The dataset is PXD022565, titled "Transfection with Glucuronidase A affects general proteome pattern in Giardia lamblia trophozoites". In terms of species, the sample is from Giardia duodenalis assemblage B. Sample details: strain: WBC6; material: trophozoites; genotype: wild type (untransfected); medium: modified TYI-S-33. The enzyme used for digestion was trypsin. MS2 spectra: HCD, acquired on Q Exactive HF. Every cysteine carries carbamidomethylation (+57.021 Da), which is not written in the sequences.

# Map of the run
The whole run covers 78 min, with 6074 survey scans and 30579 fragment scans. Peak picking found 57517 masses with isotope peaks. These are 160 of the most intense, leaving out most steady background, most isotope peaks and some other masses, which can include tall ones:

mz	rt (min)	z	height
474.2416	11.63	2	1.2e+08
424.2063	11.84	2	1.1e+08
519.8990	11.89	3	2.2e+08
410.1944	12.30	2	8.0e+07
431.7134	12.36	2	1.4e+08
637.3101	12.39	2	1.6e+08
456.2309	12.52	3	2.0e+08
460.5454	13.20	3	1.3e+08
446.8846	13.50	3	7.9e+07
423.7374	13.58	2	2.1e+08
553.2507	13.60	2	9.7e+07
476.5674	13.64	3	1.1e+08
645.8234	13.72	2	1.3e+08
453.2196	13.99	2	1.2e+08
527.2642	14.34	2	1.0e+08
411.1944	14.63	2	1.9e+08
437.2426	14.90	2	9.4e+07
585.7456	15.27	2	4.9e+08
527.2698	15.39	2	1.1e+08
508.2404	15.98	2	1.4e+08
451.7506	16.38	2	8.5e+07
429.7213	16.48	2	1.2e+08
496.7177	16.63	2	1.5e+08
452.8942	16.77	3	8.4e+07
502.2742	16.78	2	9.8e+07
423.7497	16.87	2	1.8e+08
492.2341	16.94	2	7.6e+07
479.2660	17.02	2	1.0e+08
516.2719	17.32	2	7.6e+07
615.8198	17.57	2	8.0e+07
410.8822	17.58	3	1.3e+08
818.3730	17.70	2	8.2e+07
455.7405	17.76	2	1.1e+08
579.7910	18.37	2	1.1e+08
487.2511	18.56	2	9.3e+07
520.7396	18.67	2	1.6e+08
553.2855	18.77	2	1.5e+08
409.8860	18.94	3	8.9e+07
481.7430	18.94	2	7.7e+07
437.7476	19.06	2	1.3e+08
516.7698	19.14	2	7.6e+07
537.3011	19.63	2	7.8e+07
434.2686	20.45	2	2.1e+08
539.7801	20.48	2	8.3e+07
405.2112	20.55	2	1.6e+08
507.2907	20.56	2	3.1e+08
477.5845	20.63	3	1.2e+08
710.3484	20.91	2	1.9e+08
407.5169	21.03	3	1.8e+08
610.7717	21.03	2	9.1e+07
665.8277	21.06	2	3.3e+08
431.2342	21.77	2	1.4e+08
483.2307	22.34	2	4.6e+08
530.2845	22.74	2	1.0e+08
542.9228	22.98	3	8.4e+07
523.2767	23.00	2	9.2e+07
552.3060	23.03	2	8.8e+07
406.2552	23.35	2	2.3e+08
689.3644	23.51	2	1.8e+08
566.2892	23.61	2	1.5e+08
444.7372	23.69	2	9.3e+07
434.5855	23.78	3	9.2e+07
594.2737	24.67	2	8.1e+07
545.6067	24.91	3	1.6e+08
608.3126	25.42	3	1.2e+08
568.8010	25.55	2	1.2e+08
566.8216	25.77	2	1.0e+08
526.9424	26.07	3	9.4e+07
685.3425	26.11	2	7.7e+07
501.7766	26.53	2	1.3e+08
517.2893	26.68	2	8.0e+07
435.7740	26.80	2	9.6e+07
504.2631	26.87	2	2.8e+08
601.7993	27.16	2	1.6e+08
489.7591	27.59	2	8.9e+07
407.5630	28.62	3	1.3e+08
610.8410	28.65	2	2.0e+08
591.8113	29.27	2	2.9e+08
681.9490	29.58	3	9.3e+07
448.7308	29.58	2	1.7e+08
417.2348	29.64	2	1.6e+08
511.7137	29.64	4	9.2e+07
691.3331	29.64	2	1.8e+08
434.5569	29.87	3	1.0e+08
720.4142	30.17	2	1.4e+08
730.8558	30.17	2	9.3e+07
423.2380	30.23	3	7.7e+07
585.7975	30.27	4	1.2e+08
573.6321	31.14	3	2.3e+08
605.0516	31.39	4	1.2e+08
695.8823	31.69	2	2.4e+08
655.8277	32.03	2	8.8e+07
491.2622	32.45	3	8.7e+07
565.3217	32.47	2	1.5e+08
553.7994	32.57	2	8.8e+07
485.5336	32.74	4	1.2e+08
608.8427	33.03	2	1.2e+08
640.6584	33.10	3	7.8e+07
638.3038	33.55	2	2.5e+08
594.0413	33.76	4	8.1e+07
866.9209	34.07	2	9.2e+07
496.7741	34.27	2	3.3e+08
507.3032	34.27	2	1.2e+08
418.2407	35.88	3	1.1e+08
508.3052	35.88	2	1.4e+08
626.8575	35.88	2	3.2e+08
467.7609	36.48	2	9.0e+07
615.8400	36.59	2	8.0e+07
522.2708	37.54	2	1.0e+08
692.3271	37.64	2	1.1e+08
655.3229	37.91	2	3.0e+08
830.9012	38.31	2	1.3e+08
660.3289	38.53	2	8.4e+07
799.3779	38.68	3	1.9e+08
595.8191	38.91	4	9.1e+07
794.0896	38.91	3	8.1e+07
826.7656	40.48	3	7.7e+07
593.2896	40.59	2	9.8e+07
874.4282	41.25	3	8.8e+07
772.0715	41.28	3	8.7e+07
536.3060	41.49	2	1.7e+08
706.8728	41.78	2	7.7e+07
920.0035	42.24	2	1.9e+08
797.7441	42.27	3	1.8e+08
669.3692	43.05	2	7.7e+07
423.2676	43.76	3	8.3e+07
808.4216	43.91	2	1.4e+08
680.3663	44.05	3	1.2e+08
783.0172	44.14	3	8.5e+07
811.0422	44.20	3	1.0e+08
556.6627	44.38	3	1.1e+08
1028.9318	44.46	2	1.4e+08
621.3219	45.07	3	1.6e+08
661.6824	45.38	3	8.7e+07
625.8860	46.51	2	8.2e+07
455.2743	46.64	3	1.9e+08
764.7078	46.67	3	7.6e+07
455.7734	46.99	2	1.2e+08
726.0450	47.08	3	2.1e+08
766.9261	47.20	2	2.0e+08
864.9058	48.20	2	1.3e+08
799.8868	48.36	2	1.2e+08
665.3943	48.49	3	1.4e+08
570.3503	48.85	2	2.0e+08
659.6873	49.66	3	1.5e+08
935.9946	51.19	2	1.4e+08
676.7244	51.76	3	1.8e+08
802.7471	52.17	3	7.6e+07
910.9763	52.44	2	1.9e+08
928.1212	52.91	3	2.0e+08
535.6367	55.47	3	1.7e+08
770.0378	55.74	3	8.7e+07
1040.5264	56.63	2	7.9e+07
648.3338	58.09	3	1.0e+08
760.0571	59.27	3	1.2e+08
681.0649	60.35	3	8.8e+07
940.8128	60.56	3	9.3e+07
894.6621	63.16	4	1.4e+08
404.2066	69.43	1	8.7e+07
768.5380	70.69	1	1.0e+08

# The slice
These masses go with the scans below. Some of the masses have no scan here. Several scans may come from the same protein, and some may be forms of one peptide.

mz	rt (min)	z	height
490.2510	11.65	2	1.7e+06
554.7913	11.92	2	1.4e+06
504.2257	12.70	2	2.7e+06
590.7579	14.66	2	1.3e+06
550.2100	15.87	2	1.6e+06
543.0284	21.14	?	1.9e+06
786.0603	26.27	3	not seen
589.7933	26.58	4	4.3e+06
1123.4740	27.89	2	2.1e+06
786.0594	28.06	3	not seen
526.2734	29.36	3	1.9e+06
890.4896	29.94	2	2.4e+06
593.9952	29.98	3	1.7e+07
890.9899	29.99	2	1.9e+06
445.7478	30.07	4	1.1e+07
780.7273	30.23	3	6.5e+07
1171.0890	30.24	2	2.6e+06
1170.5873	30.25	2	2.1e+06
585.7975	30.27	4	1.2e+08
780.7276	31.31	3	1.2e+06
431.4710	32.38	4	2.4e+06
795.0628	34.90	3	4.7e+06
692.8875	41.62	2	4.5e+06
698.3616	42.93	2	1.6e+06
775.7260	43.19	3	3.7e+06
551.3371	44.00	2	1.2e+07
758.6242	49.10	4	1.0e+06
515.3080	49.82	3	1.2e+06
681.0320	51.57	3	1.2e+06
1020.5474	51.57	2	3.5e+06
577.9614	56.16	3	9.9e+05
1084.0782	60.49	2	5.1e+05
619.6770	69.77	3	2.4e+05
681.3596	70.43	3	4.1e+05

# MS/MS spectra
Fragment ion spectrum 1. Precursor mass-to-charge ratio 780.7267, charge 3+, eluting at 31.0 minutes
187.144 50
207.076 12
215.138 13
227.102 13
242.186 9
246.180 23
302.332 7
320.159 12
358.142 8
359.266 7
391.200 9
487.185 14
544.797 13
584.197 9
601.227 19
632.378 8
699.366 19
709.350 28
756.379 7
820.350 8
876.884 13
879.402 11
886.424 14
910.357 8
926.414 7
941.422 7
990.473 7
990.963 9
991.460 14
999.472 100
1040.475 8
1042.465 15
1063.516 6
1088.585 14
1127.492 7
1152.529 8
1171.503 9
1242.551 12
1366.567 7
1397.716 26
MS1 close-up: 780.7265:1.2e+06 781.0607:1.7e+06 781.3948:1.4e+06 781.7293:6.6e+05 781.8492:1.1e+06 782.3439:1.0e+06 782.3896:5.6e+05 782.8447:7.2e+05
Call: TLKPEMENPPDAGRGDCIIVK [90%]
Peak labels: 187.14 is a2, 215.14 is b2, 227.10 is internal PE, 242.19 is internal LK, 246.18 is y2, 358.14 is internal PEM, 359.27 is y3, 487.19 is internal PEME, 544.80 is y10^2, 601.23 is internal PEMEN, 632.38 is y5, 699.37 is y13^2, 709.35 is y19^3, 756.38 is y14^2, 886.42 is y16^2, 990.47 is y18-18^2, 990.96 is y18-17^2, 991.46 is b18^2, 999.47 is y18^2, 1063.52 is y19^2, 1088.59 is y10, 1397.72 is y13

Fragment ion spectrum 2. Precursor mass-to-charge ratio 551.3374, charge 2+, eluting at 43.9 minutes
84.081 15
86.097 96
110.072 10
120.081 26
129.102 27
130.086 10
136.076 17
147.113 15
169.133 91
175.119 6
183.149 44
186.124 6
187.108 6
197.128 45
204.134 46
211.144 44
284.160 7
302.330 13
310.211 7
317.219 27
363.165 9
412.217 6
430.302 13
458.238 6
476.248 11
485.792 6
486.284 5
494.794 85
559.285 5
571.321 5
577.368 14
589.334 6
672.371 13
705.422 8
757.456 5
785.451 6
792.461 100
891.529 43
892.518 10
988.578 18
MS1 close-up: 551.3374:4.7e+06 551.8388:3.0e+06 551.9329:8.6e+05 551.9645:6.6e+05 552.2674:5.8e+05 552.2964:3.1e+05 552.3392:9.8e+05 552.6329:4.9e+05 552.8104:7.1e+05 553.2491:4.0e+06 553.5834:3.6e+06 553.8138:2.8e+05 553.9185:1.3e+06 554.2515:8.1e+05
Call: LPVSQFLLGK [99%]
Peak labels: 84.08 is K-17 immonium, 86.10 is L/I immonium, 120.08 is F immonium, 129.10 is y1-18, 130.09 is y1-17, 147.11 is y1, 169.13 is internal PV-28, 183.15 is a2, 186.12 is y2-18, 187.11 is y2-17, 197.13 is internal PV, 204.13 is y2, 211.14 is b2, 284.16 is internal PVS, 310.21 is b3, 317.22 is y3, 363.17 is internal SQF, 412.22 is internal PVSQ, 430.30 is y4, 476.25 is internal SQFL, 485.79 is y9-18^2, 486.28 is y9-17^2, 494.79 is y9^2, 559.29 is internal PVSQF, 577.37 is y5, 672.37 is b6, 705.42 is y6, 757.46 is a7, 785.45 is b7, 792.46 is y7, 891.53 is y8, 988.58 is y9

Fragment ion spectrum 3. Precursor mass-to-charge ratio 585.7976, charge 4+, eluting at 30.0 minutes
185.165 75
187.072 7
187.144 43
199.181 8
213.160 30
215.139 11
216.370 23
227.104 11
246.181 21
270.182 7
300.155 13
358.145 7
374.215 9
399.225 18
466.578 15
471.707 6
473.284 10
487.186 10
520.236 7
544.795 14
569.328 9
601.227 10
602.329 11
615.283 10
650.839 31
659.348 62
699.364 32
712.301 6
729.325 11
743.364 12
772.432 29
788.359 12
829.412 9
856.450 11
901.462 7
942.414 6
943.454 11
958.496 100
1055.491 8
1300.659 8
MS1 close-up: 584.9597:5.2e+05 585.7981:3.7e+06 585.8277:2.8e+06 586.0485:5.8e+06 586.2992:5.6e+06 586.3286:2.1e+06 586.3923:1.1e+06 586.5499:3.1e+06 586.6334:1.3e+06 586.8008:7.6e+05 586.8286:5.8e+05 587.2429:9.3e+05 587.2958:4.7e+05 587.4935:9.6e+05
The same neutral mass as scan 1, in a different charge state. The peaks in common include scan 1's b2, y2, y10^2 and y13^2.
Call: TLKPEMENPPDAGRGDCIIVK [90%]
Peak labels: 187.14 is a2, 215.14 is b2, 246.18 is y2, 358.15 is internal PEM, 466.58 is y13^3, 487.19 is internal PEME, 544.80 is y10^2, 569.33 is b5, 601.23 is internal PEMEN, 650.84 is y12^2, 699.36 is y13^2, 829.41 is b7, 943.45 is b8, 1300.66 is y12
Probable co-eluting peptide: VIGEIGEVAAGR, 2+, precursor 585.83. Ions: 213.16 is b2, 270.18 is b3, 374.22 is y4, 399.23 is b4, 473.28 is y5, 602.33 is y6, 659.35 is y7, 772.43 is y8, 958.50 is y10

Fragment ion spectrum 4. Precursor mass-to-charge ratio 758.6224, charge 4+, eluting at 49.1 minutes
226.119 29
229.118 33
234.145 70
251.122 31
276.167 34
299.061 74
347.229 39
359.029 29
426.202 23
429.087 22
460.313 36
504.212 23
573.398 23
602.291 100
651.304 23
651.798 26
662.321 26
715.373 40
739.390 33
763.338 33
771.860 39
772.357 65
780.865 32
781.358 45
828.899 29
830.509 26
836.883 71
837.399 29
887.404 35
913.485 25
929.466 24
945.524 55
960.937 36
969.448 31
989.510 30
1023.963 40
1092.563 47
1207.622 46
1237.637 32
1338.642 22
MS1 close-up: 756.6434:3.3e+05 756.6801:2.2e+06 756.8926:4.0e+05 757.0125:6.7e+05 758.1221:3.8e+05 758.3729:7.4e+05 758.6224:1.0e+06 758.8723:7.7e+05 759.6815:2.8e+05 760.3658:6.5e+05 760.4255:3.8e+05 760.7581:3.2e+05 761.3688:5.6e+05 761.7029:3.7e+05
Call: QAM[Oxidation]TPRPGADHDVTSIMDFDEQILLSK [75%]; alternatively QAMTPRPGADHDVTSIM[Oxidation]DFDEQILLSK [10%]
The doubt is over which residue is modified.
Peak labels for the leading candidate: 226.12 is internal PGA, 234.15 is y2, 347.23 is y3, 460.31 is y4, 573.40 is y5, 837.40 is b8-18, 945.52 is y8, 1207.62 is y10

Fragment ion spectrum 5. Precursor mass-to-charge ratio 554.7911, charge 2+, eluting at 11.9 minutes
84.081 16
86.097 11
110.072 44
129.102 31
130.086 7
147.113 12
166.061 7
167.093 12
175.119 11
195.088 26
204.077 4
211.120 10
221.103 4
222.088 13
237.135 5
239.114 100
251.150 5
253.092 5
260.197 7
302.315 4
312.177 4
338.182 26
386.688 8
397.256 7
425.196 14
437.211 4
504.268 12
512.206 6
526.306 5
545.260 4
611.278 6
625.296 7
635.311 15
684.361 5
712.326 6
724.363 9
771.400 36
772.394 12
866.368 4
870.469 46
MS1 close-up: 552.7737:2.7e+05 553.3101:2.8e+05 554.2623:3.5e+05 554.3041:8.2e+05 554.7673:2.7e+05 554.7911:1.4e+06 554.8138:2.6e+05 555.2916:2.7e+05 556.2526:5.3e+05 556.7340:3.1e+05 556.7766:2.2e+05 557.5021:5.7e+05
Call: THVSSAEHLK [99%]
Peak labels: 84.08 is K-17 immonium, 86.10 is L/I immonium, 110.07 is H immonium, 129.10 is y1-18, 130.09 is y1-17, 147.11 is y1, 211.12 is a2, 221.10 is b2-18, 237.14 is internal HV, 239.11 is b2, 251.15 is internal HL, 260.20 is y2, 338.18 is b3, 397.26 is y3, 425.20 is b8^2, 504.27 is y9^2, 684.36 is y6, 712.33 is b7, 771.40 is y7, 870.47 is y8

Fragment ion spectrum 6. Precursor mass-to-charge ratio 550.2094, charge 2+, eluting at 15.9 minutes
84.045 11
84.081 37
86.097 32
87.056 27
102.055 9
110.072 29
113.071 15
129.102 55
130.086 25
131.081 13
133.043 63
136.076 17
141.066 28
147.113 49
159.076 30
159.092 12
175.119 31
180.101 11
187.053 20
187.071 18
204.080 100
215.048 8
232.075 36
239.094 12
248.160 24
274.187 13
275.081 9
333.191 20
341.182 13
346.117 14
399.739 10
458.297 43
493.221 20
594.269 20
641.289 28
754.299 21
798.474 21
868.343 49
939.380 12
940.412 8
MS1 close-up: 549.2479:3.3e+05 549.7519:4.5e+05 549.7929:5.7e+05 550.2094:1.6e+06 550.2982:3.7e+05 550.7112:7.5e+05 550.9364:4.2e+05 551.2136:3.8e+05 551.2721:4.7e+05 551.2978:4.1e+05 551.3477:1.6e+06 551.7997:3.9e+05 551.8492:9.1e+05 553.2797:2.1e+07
Call: CANCTCWK [99%]
Peak labels: 84.08 is K-17 immonium, 87.06 is N immonium, 129.10 is y1-18, 130.09 is y1-17, 133.04 is a1, 147.11 is y1, 159.09 is W immonium, 204.08 is a2, 232.08 is b2, 275.08 is internal NC, 333.19 is y2, 346.12 is b3, 493.22 is y3, 594.27 is y4, 754.30 is y5, 868.34 is y6, 939.38 is y7

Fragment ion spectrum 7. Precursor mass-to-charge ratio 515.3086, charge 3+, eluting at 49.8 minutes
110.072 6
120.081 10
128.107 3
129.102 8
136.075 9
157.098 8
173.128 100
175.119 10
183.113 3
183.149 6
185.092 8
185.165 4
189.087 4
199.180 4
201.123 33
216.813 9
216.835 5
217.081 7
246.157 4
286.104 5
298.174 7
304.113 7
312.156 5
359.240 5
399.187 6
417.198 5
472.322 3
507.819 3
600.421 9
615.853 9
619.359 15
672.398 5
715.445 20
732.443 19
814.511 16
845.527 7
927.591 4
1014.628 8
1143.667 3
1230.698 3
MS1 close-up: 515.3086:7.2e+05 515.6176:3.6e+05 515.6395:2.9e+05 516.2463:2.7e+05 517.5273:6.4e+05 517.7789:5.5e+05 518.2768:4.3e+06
Call: SLISESLVDKLIAR [99%]
Peak labels: 173.13 is a2, 175.12 is y1, 183.11 is b2-18, 189.09 is internal SE-28, 201.12 is b2, 217.08 is internal SE, 246.16 is y2, 286.10 is internal SES-18, 304.11 is internal SES, 359.24 is y3, 417.20 is internal ISES, 472.32 is y4, 507.82 is y9^2, 600.42 is y5, 615.85 is y11^2, 672.40 is y12^2, 715.45 is y6, 814.51 is y7, 927.59 is y8, 1014.63 is y9, 1143.67 is y10, 1230.70 is y11

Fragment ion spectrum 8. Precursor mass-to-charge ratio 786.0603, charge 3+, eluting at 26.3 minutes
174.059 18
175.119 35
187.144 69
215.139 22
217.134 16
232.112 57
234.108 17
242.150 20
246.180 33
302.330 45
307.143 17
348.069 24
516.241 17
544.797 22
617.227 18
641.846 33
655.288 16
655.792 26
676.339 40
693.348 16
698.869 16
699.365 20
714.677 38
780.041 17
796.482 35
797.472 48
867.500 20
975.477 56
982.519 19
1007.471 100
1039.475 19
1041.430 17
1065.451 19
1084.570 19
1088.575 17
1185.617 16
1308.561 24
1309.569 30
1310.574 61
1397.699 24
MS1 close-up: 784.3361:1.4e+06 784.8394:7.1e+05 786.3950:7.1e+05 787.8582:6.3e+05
Compared with scan 3, this peptide measures about 16.00 Da heavier. Shared peaks include that scan's b2, y2, y10^2 and y13^2.
Call: TLKPEM[Oxidation]ENPPDAGRGDCIIVK [90%]
Peak labels: 187.14 is a2, 215.14 is b2, 246.18 is y2, 544.80 is y10^2, 617.23 is internal PEM[Oxidation]EN, 699.37 is y13^2, 714.68 is y19^3, 780.04 is prec-18^3, 975.48 is y18-64^2, 1007.47 is y18^2, 1039.48 is b9-17, 1088.58 is y10, 1185.62 is y11-18, 1397.70 is y13

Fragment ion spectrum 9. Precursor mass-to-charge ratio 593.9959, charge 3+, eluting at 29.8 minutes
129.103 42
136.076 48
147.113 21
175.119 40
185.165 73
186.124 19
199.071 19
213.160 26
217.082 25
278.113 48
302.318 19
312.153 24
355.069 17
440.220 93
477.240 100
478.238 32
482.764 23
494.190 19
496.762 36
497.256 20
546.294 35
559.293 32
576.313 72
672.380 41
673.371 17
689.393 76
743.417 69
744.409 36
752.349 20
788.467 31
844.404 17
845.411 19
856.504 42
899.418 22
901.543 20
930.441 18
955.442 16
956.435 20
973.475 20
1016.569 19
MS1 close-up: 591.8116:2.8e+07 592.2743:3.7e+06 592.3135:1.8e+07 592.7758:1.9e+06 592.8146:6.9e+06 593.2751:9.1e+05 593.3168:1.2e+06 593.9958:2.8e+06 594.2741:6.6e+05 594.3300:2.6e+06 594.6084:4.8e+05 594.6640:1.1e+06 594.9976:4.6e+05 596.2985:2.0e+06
Call: LGKNDVHDIVLVGGSTR [90%]
Peak labels: 175.12 is y1, 185.17 is internal IV-28, 186.12 is internal GK, 213.16 is internal IV, 440.22 is b8^2, 477.24 is y5, 496.76 is b9^2, 546.29 is b10^2, 576.31 is y6, 689.39 is y7, 788.47 is y8, 901.54 is y9, 1016.57 is y10

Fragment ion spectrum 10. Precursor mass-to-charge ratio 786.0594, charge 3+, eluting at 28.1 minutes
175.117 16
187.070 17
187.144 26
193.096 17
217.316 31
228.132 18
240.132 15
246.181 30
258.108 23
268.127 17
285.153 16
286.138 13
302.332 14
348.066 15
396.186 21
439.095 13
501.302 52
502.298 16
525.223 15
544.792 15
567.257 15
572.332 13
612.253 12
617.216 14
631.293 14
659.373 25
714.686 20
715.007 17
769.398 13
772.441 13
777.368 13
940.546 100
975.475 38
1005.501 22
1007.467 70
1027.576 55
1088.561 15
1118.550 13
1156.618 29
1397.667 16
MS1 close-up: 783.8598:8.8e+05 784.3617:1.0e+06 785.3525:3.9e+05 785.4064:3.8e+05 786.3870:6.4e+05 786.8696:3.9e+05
The same precursor as scan 8, but 2 min later. Shared peaks include that scan's y2, y10^2, y18^2 and y19^3.
Call: TLKPEM[Oxidation]ENPPDAGRGDCIIVK [60%]
Peak labels: 187.14 is a2, 246.18 is y2, 544.79 is y10^2, 714.69 is y19^3, 975.48 is y18-64^2, 1007.47 is y18^2
Probable co-eluting peptide: EGVQESPALSAPASVK, 2+, precursor 785.41. Ions: 187.07 is b2, 286.14 is b3, 501.30 is y5, 659.37 is y7, 940.55 is y10, 1027.58 is y11, 1156.62 is y12

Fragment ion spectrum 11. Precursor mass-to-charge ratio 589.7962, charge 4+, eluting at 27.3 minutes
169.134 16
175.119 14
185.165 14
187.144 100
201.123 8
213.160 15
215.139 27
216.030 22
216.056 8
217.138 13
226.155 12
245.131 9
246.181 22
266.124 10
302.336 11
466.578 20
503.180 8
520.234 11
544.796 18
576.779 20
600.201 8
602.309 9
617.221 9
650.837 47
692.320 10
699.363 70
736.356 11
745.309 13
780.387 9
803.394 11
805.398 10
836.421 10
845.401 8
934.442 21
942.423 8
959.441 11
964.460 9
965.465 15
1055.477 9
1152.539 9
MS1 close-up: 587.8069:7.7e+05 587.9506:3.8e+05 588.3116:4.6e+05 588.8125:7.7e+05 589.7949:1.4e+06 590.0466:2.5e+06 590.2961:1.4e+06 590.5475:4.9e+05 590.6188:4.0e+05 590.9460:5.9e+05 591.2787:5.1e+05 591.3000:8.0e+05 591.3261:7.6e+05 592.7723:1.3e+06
Same neutral mass as scan 8, in a different charge state. Shared peaks include that scan's b2, y2, y10^2 and y13^2.
Call: TLKPEM[Oxidation]ENPPDAGRGDCIIVK [90%]
Peak labels: 185.17 is internal IV-28, 187.14 is a2, 213.16 is internal IV, 215.14 is b2, 226.16 is internal KP, 246.18 is y2, 466.58 is y13^3, 503.18 is internal PEM[Oxidation]E, 544.80 is y10^2, 602.31 is y11^2, 617.22 is internal PEM[Oxidation]EN, 650.84 is y12^2, 699.36 is y13^2, 845.40 is b7, 942.42 is b8-17, 959.44 is b8

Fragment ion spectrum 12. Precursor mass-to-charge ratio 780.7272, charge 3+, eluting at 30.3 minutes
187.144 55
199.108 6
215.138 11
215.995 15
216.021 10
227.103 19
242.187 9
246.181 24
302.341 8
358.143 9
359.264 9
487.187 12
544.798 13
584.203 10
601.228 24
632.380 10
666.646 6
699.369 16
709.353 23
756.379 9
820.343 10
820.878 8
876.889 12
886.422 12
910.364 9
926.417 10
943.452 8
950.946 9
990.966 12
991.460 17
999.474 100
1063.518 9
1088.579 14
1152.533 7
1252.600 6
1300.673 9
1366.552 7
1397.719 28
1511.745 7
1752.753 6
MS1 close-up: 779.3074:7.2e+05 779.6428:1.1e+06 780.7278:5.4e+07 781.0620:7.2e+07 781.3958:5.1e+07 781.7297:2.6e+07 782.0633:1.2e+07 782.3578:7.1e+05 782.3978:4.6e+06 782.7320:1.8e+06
The same precursor as scan 1. Recurring here: scan 1's y10^2, y13, y13^2, y14^2, y16^2, y18^2, y19^2 and y19^3.
Call: TLKPEMENPPDAGRGDCIIVK [99%]
Peak labels: 187.14 is a2, 199.11 is internal PE-28, 215.14 is b2, 227.10 is internal PE, 242.19 is internal LK, 246.18 is y2, 358.14 is internal PEM, 359.26 is y3, 487.19 is internal PEME, 544.80 is y10^2, 601.23 is internal PEMEN, 632.38 is y5, 666.65 is y18^3, 699.37 is y13^2, 709.35 is y19^3, 756.38 is y14^2, 886.42 is y16^2, 926.42 is b8-17, 943.45 is b8, 950.95 is y17^2, 990.97 is y18-17^2, 991.46 is b18^2, 999.47 is y18^2, 1063.52 is y19^2, 1088.58 is y10, 1252.60 is b11, 1300.67 is y12, 1397.72 is y13, 1511.75 is y14

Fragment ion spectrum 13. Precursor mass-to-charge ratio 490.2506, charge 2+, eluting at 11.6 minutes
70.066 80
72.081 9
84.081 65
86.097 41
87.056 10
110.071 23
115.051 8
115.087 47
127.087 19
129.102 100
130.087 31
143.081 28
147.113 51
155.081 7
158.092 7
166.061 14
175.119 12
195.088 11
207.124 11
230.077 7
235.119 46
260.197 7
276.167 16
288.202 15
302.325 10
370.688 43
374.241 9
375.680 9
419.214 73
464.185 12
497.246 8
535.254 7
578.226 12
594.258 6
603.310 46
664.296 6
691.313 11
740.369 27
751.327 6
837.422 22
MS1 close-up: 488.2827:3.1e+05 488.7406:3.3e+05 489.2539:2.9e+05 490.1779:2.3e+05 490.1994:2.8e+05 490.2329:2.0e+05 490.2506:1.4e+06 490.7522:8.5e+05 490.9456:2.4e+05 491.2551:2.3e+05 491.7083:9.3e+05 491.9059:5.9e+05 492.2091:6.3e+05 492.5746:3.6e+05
Call: AAPHNDNLK [99%]
Peak labels: 70.07 is P immonium, 84.08 is K-17 immonium, 86.10 is L/I immonium, 87.06 is N immonium, 110.07 is H immonium, 115.09 is a2, 129.10 is y1-18, 130.09 is y1-17, 143.08 is b2, 147.11 is y1, 207.12 is internal PH-28, 230.08 is internal ND, 235.12 is internal PH, 260.20 is y2, 370.69 is y6^2, 374.24 is y3, 419.21 is y7^2, 603.31 is y5, 691.31 is internal PHNDNL, 740.37 is y6, 837.42 is y7

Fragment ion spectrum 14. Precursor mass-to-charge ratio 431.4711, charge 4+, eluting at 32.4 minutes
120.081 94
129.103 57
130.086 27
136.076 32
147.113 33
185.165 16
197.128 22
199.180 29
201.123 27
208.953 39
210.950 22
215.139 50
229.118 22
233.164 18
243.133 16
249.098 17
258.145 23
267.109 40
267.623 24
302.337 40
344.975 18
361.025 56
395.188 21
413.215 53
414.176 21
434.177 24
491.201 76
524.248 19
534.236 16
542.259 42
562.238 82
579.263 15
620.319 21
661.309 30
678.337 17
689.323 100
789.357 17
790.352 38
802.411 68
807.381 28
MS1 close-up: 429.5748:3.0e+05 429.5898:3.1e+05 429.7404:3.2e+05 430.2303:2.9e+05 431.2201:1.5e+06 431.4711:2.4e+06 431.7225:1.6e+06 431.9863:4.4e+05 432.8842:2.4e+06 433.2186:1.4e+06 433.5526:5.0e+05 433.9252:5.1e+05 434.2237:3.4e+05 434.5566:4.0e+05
Call: QGHQGAVEILFEHEK as its M+1 isotope [99%]
Peak labels: 120.08 is F immonium, 129.10 is y1-18, 130.09 is y1-17, 147.11 is y1, 201.12 is internal VE-28, 215.14 is internal EI-28, 229.12 is internal VE, 243.13 is internal EI, 249.10 is internal EH-18, 258.15 is y2-18, 267.11 is internal EH, 395.19 is b8-18^2, 413.22 is y3, 414.18 is internal FEH, 434.18 is b4-17, 491.20 is b5-17, 524.25 is y4-18, 542.26 is y4, 562.24 is b6-17, 579.26 is b6, 661.31 is b7-17, 678.34 is b7, 689.32 is y5, 789.36 is b8-18, 790.35 is b8-17, 802.41 is y6, 807.38 is b8

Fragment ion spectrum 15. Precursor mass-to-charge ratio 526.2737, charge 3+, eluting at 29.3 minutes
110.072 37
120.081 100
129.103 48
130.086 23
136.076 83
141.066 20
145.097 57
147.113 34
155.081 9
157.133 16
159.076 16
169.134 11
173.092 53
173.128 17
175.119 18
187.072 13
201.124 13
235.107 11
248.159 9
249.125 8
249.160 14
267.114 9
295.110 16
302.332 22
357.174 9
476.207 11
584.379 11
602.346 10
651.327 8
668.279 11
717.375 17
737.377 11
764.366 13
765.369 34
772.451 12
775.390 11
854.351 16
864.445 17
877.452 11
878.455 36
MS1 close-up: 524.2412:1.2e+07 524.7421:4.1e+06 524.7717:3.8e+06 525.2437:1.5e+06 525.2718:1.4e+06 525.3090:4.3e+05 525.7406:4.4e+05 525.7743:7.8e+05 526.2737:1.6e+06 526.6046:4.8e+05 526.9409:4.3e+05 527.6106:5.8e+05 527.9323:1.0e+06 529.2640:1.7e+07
Call: FEEHYVSTGPVLAK [55%]
Peak labels: 110.07 is H immonium, 120.08 is F immonium, 129.10 is y1-18, 130.09 is y1-17, 136.08 is Y immonium, 147.11 is y1, 201.12 is y2-17, 249.13 is a2, 584.38 is y6, 772.45 is y8

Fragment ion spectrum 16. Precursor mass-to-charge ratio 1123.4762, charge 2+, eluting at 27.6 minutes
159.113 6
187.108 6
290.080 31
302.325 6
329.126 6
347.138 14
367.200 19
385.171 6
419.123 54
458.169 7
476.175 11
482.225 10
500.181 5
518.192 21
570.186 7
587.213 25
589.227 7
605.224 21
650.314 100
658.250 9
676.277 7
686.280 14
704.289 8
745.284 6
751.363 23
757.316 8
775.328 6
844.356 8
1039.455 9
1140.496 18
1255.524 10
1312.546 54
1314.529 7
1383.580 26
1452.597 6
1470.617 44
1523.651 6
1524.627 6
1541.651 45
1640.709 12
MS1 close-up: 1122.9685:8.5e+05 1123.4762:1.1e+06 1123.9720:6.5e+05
Call: unidentified

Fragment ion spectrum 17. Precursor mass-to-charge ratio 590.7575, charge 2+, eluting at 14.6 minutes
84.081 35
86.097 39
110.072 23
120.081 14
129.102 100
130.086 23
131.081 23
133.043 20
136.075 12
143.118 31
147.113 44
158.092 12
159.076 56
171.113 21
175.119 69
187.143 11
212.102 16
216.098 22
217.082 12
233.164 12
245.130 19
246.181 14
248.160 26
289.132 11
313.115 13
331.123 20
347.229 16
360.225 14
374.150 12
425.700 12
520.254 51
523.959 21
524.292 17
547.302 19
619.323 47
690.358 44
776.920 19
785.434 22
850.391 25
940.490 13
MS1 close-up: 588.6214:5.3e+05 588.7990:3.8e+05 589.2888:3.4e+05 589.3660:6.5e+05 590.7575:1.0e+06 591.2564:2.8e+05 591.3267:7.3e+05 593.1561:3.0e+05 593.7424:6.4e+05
Call: TGGDCAVCNVK [99%]
Peak labels: 84.08 is K-17 immonium, 129.10 is y1-18, 130.09 is y1-17, 131.08 is a2, 133.04 is C(cam) immonium, 147.11 is y1, 159.08 is b2, 216.10 is b3, 246.18 is y2, 313.12 is b4-18, 331.12 is b4, 360.23 is y3, 374.15 is internal VCN, 425.70 is y7^2, 520.25 is y4, 619.32 is y5, 690.36 is y6, 850.39 is y7

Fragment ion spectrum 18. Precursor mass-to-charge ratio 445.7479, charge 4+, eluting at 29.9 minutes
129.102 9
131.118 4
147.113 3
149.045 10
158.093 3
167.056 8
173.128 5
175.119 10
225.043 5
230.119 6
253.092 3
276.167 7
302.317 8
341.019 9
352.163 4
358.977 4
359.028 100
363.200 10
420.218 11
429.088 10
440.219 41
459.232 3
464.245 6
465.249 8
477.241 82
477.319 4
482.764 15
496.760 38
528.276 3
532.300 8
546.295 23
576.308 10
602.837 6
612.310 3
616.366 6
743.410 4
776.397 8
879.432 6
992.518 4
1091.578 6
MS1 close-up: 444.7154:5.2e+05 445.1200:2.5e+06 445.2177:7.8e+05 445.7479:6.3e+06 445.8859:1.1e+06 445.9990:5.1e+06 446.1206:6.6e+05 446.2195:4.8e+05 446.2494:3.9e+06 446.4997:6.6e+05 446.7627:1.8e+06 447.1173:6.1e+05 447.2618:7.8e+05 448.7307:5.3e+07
Same neutral mass as scan 9, at another charge and at about the same time. Recurring here: scan 9's b8^2, b9^2, b10^2, y1, y5 and y6.
Call: LGKNDVHDIVLVGGSTR [99%]
Peak labels: 158.09 is y1-17, 175.12 is y1, 230.12 is y5-18^2, 253.09 is internal HD, 276.17 is y2, 352.16 is internal DVH, 363.20 is y3, 420.22 is y4, 440.22 is b8^2, 459.23 is y5-18, 465.25 is internal VHDI, 477.24 is y5, 496.76 is b9^2, 528.28 is b5, 546.30 is b10^2, 576.31 is y6, 602.84 is b11^2, 879.43 is b8, 992.52 is b9, 1091.58 is b10

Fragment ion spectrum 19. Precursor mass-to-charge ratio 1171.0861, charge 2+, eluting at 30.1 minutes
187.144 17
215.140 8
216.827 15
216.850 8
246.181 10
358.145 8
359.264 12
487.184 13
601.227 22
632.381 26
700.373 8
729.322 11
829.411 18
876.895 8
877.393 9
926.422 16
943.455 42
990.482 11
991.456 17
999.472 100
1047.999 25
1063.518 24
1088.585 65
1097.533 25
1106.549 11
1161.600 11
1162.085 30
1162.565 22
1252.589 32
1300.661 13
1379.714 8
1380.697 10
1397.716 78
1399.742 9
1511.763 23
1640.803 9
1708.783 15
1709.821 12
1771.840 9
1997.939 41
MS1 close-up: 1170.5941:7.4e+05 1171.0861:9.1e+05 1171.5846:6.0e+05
Call: TLKPEMENPPDAGRGDCIIVK as its M+1 isotope [99%]
Peak labels: 187.14 is a2, 215.14 is b2, 246.18 is y2, 358.15 is internal PEM, 359.26 is y3, 487.18 is internal PEME, 601.23 is internal PEMEN, 632.38 is y5, 700.37 is b6, 829.41 is b7, 926.42 is b8-17, 943.46 is b8, 991.46 is b18^2, 999.47 is y18^2, 1048.00 is b19^2, 1063.52 is y19^2, 1088.59 is y10, 1097.53 is b20^2, 1252.59 is b11, 1300.66 is y12, 1379.71 is y13-18, 1380.70 is y13-17, 1397.72 is y13, 1511.76 is y14, 1640.80 is y15, 1708.78 is b16, 1771.84 is y16, 1997.94 is y18

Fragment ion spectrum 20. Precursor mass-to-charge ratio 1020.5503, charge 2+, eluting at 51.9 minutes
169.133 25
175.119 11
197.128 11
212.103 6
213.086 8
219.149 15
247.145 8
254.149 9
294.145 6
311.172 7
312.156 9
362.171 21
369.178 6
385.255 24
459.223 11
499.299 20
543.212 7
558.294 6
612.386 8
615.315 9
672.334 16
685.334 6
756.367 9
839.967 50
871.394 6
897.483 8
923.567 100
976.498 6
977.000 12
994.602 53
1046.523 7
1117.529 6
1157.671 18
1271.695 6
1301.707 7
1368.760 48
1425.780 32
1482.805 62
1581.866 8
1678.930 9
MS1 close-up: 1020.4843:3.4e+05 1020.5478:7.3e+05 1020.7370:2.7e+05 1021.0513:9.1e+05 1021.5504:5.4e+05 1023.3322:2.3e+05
Call: FVDPVGGPNYAPTLLNPLR [99%]
Peak labels: 169.13 is internal PV-28, 175.12 is y1, 197.13 is internal PV, 212.10 is internal PN, 213.09 is internal DP, 219.15 is a2, 247.15 is b2, 254.15 is internal PVG, 311.17 is internal PVGG, 312.16 is internal VDP, 362.17 is b3, 369.18 is internal DPVG, 385.26 is y3, 459.22 is b4, 499.30 is y4, 558.29 is b5, 612.39 is y5, 615.32 is b6, 672.33 is b7, 839.97 is y16^2, 897.48 is y17^2, 923.57 is y8, 994.60 is y9, 1117.53 is b11, 1157.67 is y10, 1271.70 is y11, 1368.76 is y12, 1425.78 is y13, 1482.81 is y14, 1581.87 is y15, 1678.93 is y16

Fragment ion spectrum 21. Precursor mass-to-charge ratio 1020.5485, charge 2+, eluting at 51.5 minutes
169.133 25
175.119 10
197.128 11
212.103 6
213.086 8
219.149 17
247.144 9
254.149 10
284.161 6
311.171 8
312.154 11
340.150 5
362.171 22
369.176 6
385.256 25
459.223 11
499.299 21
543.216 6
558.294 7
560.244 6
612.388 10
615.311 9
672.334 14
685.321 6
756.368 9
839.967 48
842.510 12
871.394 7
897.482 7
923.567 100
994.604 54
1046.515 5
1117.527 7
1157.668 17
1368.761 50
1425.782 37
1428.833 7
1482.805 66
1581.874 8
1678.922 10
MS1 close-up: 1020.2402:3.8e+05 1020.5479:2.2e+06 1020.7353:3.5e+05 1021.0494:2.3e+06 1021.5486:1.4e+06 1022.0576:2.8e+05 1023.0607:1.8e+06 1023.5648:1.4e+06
Same precursor as scan 20 and at about the same time. Shared peaks include that scan's y10, y12, y13, y14, y15, y16, y16^2 and y17^2.
Call: FVDPVGGPNYAPTLLNPLR [99%]
Peak labels: 169.13 is internal PV-28, 175.12 is y1, 197.13 is internal PV, 212.10 is internal PN, 213.09 is internal DP, 219.15 is a2, 247.14 is b2, 254.15 is internal PVG, 311.17 is internal PVGG, 312.15 is internal VDP, 362.17 is b3, 369.18 is internal DPVG, 385.26 is y3, 459.22 is b4, 499.30 is y4, 558.29 is b5, 612.39 is y5, 615.31 is b6, 672.33 is b7, 839.97 is y16^2, 897.48 is y17^2, 923.57 is y8, 994.60 is y9, 1117.53 is b11, 1157.67 is y10, 1368.76 is y12, 1425.78 is y13, 1482.81 is y14, 1581.87 is y15, 1678.92 is y16

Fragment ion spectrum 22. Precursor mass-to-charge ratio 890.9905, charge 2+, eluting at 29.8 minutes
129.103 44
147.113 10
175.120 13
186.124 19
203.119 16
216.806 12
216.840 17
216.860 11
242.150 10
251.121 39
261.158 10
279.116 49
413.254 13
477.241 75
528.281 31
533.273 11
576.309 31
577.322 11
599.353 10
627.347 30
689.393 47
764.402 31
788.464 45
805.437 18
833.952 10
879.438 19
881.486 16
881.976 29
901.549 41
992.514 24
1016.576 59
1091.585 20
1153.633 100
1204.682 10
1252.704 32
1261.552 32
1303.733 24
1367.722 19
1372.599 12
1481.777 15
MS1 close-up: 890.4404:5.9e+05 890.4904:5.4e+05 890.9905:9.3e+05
Call: LGKNDVHDIVLVGGSTR as its M+1 isotope [99%]
Peak labels: 175.12 is y1, 186.12 is internal GK, 413.25 is b4, 477.24 is y5, 528.28 is b5, 576.31 is y6, 577.32 is y11^2, 599.35 is a6, 627.35 is b6, 689.39 is y7, 764.40 is b7, 788.46 is y8, 805.44 is y15^2, 833.95 is y16^2, 879.44 is b8, 881.49 is prec-18^2, 881.98 is prec-17^2, 901.55 is y9, 992.51 is b9, 1016.58 is y10, 1091.59 is b10, 1153.63 is y11, 1204.68 is b11, 1252.70 is y12, 1303.73 is b12, 1367.72 is y13, 1481.78 is y14

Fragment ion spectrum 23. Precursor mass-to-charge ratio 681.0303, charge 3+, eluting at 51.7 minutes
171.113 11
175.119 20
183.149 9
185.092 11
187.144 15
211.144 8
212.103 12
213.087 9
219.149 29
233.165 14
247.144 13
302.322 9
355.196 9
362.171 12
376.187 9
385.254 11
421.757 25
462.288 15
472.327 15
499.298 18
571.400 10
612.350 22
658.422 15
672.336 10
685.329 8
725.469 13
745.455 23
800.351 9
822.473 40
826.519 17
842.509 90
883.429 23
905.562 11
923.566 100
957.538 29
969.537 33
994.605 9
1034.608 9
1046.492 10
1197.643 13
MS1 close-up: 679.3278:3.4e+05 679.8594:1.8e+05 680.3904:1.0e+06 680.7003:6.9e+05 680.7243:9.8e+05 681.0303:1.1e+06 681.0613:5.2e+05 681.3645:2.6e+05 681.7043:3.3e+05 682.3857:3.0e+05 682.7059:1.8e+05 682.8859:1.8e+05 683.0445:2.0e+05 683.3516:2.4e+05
Call: FVDPVGGPNYAPTLLNPLR as its M+1 isotope [50%]; alternatively FVDPVGGPN[Deamidated]YAPTLLNPLR [40%]
The extra dalton could be deamidation or an isotope peak.
Peak labels for the leading candidate: 175.12 is y1, 183.15 is internal PL-28, 185.09 is internal DP-28, 211.14 is internal PL, 212.10 is internal PN, 213.09 is internal DP, 219.15 is a2, 247.14 is b2, 362.17 is b3, 385.25 is y3, 462.29 is y8^2, 499.30 is y4, 672.34 is b7, 725.47 is y6, 826.52 is y7, 883.43 is b9, 905.56 is y8-18, 923.57 is y8, 994.61 is y9, 1046.49 is b10

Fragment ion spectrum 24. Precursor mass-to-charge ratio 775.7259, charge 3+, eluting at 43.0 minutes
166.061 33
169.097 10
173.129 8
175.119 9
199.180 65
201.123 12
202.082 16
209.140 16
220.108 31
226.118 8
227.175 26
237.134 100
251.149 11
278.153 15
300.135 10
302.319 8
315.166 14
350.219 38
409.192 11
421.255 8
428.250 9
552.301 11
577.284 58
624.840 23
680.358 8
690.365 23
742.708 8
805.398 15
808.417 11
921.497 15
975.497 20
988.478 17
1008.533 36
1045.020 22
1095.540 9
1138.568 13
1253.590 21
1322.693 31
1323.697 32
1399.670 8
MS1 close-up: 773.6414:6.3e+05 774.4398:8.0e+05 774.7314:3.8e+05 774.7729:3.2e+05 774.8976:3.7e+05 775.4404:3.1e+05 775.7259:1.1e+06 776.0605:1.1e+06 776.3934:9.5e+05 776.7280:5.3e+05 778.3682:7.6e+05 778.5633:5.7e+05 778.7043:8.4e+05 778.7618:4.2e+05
Call: VHLATATSYKDYGLDIPAMMK [99%]
Peak labels: 169.10 is internal PA, 209.14 is a2, 237.13 is b2, 251.15 is internal HL, 278.15 is y2, 300.14 is internal PAM, 350.22 is b3, 409.19 is y3, 421.26 is b4, 577.28 is y5, 690.37 is y6, 805.40 is y7, 975.50 is y9, 988.48 is y18^2, 1045.02 is y19^2, 1138.57 is y10, 1253.59 is y11

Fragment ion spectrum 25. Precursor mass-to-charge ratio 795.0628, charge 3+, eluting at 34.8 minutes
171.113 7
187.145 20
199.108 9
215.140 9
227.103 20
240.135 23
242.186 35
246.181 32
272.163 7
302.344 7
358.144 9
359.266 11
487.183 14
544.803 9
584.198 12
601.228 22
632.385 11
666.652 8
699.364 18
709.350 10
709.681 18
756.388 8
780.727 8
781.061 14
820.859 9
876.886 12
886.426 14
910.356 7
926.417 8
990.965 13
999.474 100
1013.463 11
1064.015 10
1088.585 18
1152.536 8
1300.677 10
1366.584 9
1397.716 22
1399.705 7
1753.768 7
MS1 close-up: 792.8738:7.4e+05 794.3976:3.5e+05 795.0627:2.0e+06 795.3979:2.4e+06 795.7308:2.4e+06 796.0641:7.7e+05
Call: [Carbamyl]-TLKPEMENPPDAGRGDCIIVK [40%]
Peak labels: 199.11 is internal PE-28, 227.10 is internal PE, 240.14 is b2-18, 242.19 is internal LK, 246.18 is y2, 358.14 is internal PEM, 359.27 is y3, 487.18 is internal PEME, 544.80 is y10^2, 601.23 is internal PEMEN, 632.39 is y5, 666.65 is y18^3, 699.36 is y13^2, 709.35 is y19^3, 709.68 is y19^3+i, 756.39 is y14^2, 886.43 is y16^2, 990.97 is y18-17^2, 999.47 is y18^2, 1088.59 is y10, 1300.68 is y12, 1397.72 is y13

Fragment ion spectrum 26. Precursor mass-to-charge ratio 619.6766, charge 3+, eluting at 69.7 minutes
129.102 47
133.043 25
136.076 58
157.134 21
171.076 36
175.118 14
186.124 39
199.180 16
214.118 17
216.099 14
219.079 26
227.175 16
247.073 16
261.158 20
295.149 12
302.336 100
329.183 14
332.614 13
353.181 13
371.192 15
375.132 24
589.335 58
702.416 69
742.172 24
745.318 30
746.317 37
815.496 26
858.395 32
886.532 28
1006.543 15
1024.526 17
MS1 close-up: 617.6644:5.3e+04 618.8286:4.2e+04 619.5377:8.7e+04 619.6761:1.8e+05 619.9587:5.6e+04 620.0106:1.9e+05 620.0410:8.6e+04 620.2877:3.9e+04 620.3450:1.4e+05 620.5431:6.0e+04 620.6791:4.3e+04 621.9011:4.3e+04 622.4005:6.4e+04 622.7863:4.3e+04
Call: DMQIQELLAIISQLNK [99%]
Peak labels: 129.10 is y1-18, 219.08 is a2, 247.07 is b2, 261.16 is y2, 329.18 is internal ISQ, 353.18 is internal IQE-18, 371.19 is internal IQE, 375.13 is b3, 589.34 is y5, 702.42 is y6, 745.32 is b6, 815.50 is y7, 858.40 is b7, 886.53 is y8, 1024.53 is b9-18

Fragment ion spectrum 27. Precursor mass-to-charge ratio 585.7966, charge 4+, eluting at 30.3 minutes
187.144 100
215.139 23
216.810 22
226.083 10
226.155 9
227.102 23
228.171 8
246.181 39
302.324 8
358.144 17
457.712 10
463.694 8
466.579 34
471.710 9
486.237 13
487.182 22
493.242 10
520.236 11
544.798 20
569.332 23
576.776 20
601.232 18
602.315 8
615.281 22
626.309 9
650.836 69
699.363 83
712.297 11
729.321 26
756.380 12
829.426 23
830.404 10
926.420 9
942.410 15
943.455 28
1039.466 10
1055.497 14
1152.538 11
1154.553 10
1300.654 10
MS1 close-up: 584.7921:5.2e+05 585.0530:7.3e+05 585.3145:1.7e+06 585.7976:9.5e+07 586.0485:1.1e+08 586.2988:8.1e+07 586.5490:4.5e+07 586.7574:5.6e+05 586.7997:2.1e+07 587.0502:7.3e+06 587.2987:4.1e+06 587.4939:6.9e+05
The same neutral mass as scan 1, at another charge. Recurring here: that scan's b2, y2, y10^2, y13^2 and y14^2.
Call: TLKPEMENPPDAGRGDCIIVK [90%]
Peak labels: 187.14 is a2, 215.14 is b2, 226.16 is internal KP, 227.10 is internal PE, 228.17 is y2-18, 246.18 is y2, 358.14 is internal PEM, 466.58 is y13^3, 486.24 is internal KPEM, 487.18 is internal PEME, 544.80 is y10^2, 569.33 is b5, 601.23 is internal PEMEN, 602.32 is y11^2, 650.84 is y12^2, 699.36 is y13^2, 756.38 is y14^2, 926.42 is b8-17, 943.46 is b8, 1300.65 is y12

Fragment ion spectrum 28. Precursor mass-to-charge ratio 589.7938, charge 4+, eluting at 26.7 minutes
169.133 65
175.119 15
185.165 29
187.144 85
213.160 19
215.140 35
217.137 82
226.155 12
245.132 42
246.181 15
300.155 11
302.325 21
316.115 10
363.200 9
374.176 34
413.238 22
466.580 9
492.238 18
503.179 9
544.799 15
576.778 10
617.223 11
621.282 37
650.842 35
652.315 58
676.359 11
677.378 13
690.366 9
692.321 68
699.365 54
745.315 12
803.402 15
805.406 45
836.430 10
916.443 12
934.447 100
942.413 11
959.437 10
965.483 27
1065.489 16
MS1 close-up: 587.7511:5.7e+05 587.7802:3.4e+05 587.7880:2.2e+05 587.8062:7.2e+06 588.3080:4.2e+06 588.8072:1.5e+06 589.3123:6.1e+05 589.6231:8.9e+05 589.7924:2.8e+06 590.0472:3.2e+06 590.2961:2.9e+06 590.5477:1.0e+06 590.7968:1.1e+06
The same precursor as scan 11. Recurring here: that scan's b2, y2, y10^2, y12^2, y13^2 and y13^3.
Call: TLKPEM[Oxidation]ENPPDAGRGDCIIVK [90%]
Peak labels: 187.14 is a2, 215.14 is b2, 246.18 is y2, 466.58 is y13^3, 503.18 is internal PEM[Oxidation]E, 544.80 is y10^2, 617.22 is internal PEM[Oxidation]EN, 650.84 is y12^2, 690.37 is y13-18^2, 699.37 is y13^2

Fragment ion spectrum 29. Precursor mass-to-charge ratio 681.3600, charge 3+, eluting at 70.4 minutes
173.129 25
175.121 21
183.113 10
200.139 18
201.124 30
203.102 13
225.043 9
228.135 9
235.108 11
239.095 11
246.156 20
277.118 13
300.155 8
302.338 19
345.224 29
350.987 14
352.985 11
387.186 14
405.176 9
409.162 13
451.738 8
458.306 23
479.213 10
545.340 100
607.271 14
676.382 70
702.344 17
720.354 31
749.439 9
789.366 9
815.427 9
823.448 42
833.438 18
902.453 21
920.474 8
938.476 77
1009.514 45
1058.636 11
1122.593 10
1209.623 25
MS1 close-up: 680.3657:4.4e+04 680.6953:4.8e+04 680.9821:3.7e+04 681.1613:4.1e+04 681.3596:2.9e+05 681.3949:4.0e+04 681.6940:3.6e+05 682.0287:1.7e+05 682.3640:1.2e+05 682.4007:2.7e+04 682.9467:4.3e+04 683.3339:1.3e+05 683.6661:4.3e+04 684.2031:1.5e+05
Call: TTFEQLISLADFMSLVAR [99%]
Peak labels: 173.13 is internal IS-28, 175.12 is y1, 183.11 is internal IS-18, 201.12 is internal IS, 203.10 is b2, 246.16 is y2, 277.12 is internal FE, 300.16 is internal LAD, 345.22 is y3, 387.19 is internal SLAD, 405.18 is internal FEQ, 458.31 is y4, 479.21 is b4, 545.34 is y5, 607.27 is b5, 676.38 is y6, 702.34 is b6-18, 720.35 is b6, 815.43 is b7-18, 823.45 is y7, 833.44 is b7, 902.45 is b8-18, 920.47 is b8, 938.48 is y8, 1009.51 is y9, 1122.59 is y10, 1209.62 is y11

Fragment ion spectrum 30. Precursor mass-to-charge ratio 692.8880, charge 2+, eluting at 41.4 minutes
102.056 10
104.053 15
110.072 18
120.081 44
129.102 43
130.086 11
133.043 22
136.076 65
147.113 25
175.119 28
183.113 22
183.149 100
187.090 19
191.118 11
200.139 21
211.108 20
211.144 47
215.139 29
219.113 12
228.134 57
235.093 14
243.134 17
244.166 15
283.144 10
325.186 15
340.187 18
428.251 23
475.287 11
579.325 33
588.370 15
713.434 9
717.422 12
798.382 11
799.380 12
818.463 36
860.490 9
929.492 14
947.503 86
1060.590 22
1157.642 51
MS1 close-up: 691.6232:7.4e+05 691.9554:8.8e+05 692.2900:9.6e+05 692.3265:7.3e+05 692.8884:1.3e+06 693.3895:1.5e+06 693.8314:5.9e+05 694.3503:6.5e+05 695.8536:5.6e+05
Call: INPIETEINTLK [99%]
Peak labels: 102.06 is E immonium, 129.10 is y1-18, 130.09 is y1-17, 147.11 is y1, 183.15 is internal PI-28, 200.14 is a2, 211.11 is b2-17, 211.14 is internal PI, 215.14 is internal TL, 228.13 is b2, 243.13 is internal IE, 325.19 is b3, 340.19 is internal PIE, 475.29 is y4, 579.33 is y10^2, 588.37 is y5, 818.46 is y7, 929.49 is y8-18, 947.50 is y8, 1060.59 is y9, 1157.64 is y10

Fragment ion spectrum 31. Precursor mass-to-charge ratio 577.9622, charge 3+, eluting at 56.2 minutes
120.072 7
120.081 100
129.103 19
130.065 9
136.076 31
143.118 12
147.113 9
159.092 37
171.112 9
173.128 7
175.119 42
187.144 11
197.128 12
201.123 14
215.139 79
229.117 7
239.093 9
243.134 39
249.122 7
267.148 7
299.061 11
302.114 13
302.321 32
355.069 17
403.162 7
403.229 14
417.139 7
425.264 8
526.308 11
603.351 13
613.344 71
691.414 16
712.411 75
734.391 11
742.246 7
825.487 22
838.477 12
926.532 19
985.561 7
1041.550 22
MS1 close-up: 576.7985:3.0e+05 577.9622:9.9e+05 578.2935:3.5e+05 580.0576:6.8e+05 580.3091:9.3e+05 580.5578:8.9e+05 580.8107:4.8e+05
Call: LEFDWDTIVSTLHR [99%]
Peak labels: 120.08 is F immonium, 159.09 is W immonium, 175.12 is y1, 215.14 is a2, 243.13 is b2, 302.11 is internal DW, 403.16 is internal WDT, 417.14 is internal DWD, 425.26 is y3, 526.31 is y4, 613.34 is y5, 712.41 is y6, 825.49 is y7, 926.53 is y8, 1041.55 is y9

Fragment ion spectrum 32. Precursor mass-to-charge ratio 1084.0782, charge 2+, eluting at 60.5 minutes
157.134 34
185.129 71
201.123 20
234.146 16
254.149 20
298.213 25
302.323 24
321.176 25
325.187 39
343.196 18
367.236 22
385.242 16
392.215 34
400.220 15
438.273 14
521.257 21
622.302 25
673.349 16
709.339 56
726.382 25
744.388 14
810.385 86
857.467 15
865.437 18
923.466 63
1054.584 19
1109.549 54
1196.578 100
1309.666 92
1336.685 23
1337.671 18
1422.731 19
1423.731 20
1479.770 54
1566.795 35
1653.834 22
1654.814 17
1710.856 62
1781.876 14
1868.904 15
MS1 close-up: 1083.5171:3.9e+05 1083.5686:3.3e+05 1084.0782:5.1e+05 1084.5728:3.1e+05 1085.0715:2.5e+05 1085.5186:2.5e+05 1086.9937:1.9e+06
Call: ALLSAGSSGILSWLTSTEASSK as its M+1 isotope [90%]
Peak labels: 157.13 is a2, 185.13 is b2, 201.12 is internal LS, 234.15 is y2, 298.21 is b3, 321.18 is y3, 367.24 is b4-18, 385.24 is b4, 392.22 is y4, 438.27 is b5-18, 521.26 is y5, 622.30 is y6, 709.34 is y7, 726.38 is b9-18, 744.39 is b9, 810.39 is y8, 857.47 is b10, 923.47 is y9, 1109.55 is y10, 1196.58 is y11, 1309.67 is y12, 1422.73 is y13, 1423.73 is y13+i, 1479.77 is y14, 1566.80 is y15, 1653.83 is y16, 1710.86 is y17, 1781.88 is y18, 1868.90 is y19

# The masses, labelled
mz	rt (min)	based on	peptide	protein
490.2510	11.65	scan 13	AAPHNDNLK	-
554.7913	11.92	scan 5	THVSSAEHLK	Uncharacterized protein (A0A132NZY4)
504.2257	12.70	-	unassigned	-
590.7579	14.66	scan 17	TGGDCAVCNVK	Uncharacterized protein (A0A132NZY4)
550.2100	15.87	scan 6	CANCTCWK	-
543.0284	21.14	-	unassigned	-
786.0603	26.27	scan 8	TLKPEM[Oxidation]ENPPDAGRGDCIIVK	-
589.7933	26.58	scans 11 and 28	TLKPEM[Oxidation]ENPPDAGRGDCIIVK	-
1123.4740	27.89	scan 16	unassigned	-
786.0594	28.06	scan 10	TLKPEM[Oxidation]ENPPDAGRGDCIIVK (uncertain)	-
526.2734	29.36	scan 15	FEEHYVSTGPVLAK (uncertain)	-
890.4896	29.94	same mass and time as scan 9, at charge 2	LGKNDVHDIVLVGGSTR	-
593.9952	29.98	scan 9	LGKNDVHDIVLVGGSTR	-
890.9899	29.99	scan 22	LGKNDVHDIVLVGGSTR as its M+1 isotope	-
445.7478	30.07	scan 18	LGKNDVHDIVLVGGSTR	-
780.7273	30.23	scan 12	TLKPEMENPPDAGRGDCIIVK	-
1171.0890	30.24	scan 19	TLKPEMENPPDAGRGDCIIVK as its M+1 isotope	-
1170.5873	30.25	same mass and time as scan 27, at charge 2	TLKPEMENPPDAGRGDCIIVK	-
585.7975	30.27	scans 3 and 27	TLKPEMENPPDAGRGDCIIVK	-
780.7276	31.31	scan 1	TLKPEMENPPDAGRGDCIIVK	-
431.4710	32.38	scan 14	QGHQGAVEILFEHEK as its M+1 isotope	-
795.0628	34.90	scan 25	[Carbamyl]-TLKPEMENPPDAGRGDCIIVK (only a guess)	-
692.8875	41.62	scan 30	INPIETEINTLK	-
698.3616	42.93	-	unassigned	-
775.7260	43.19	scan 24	VHLATATSYKDYGLDIPAMMK	-
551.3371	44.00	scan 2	LPVSQFLLGK	-
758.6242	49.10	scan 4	QAM[Oxidation]TPRPGADHDVTSIMDFDEQILLSK (site uncertain)	Uncharacterized protein (A0A132NZY4)
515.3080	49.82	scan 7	SLISESLVDKLIAR	-
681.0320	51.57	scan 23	FVDPVGGPNYAPTLLNPLR as its M+1 isotope (uncertain)	-
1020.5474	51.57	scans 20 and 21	FVDPVGGPNYAPTLLNPLR	-
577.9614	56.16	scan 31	LEFDWDTIVSTLHR	-
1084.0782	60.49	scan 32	ALLSAGSSGILSWLTSTEASSK as its M+1 isotope	-
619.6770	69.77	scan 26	DMQIQELLAIISQLNK	-
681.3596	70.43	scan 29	TTFEQLISLADFMSLVAR	Uncharacterized protein (A0A132NZY4)

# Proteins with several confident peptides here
- Scans 4, 5, 17 and 29: 4 peptides of Uncharacterized protein (QR46_0358, A0A132NZY4). These scans cover residues 726-752, 802-819, 954-964 and 970-979 of its 2181 residues.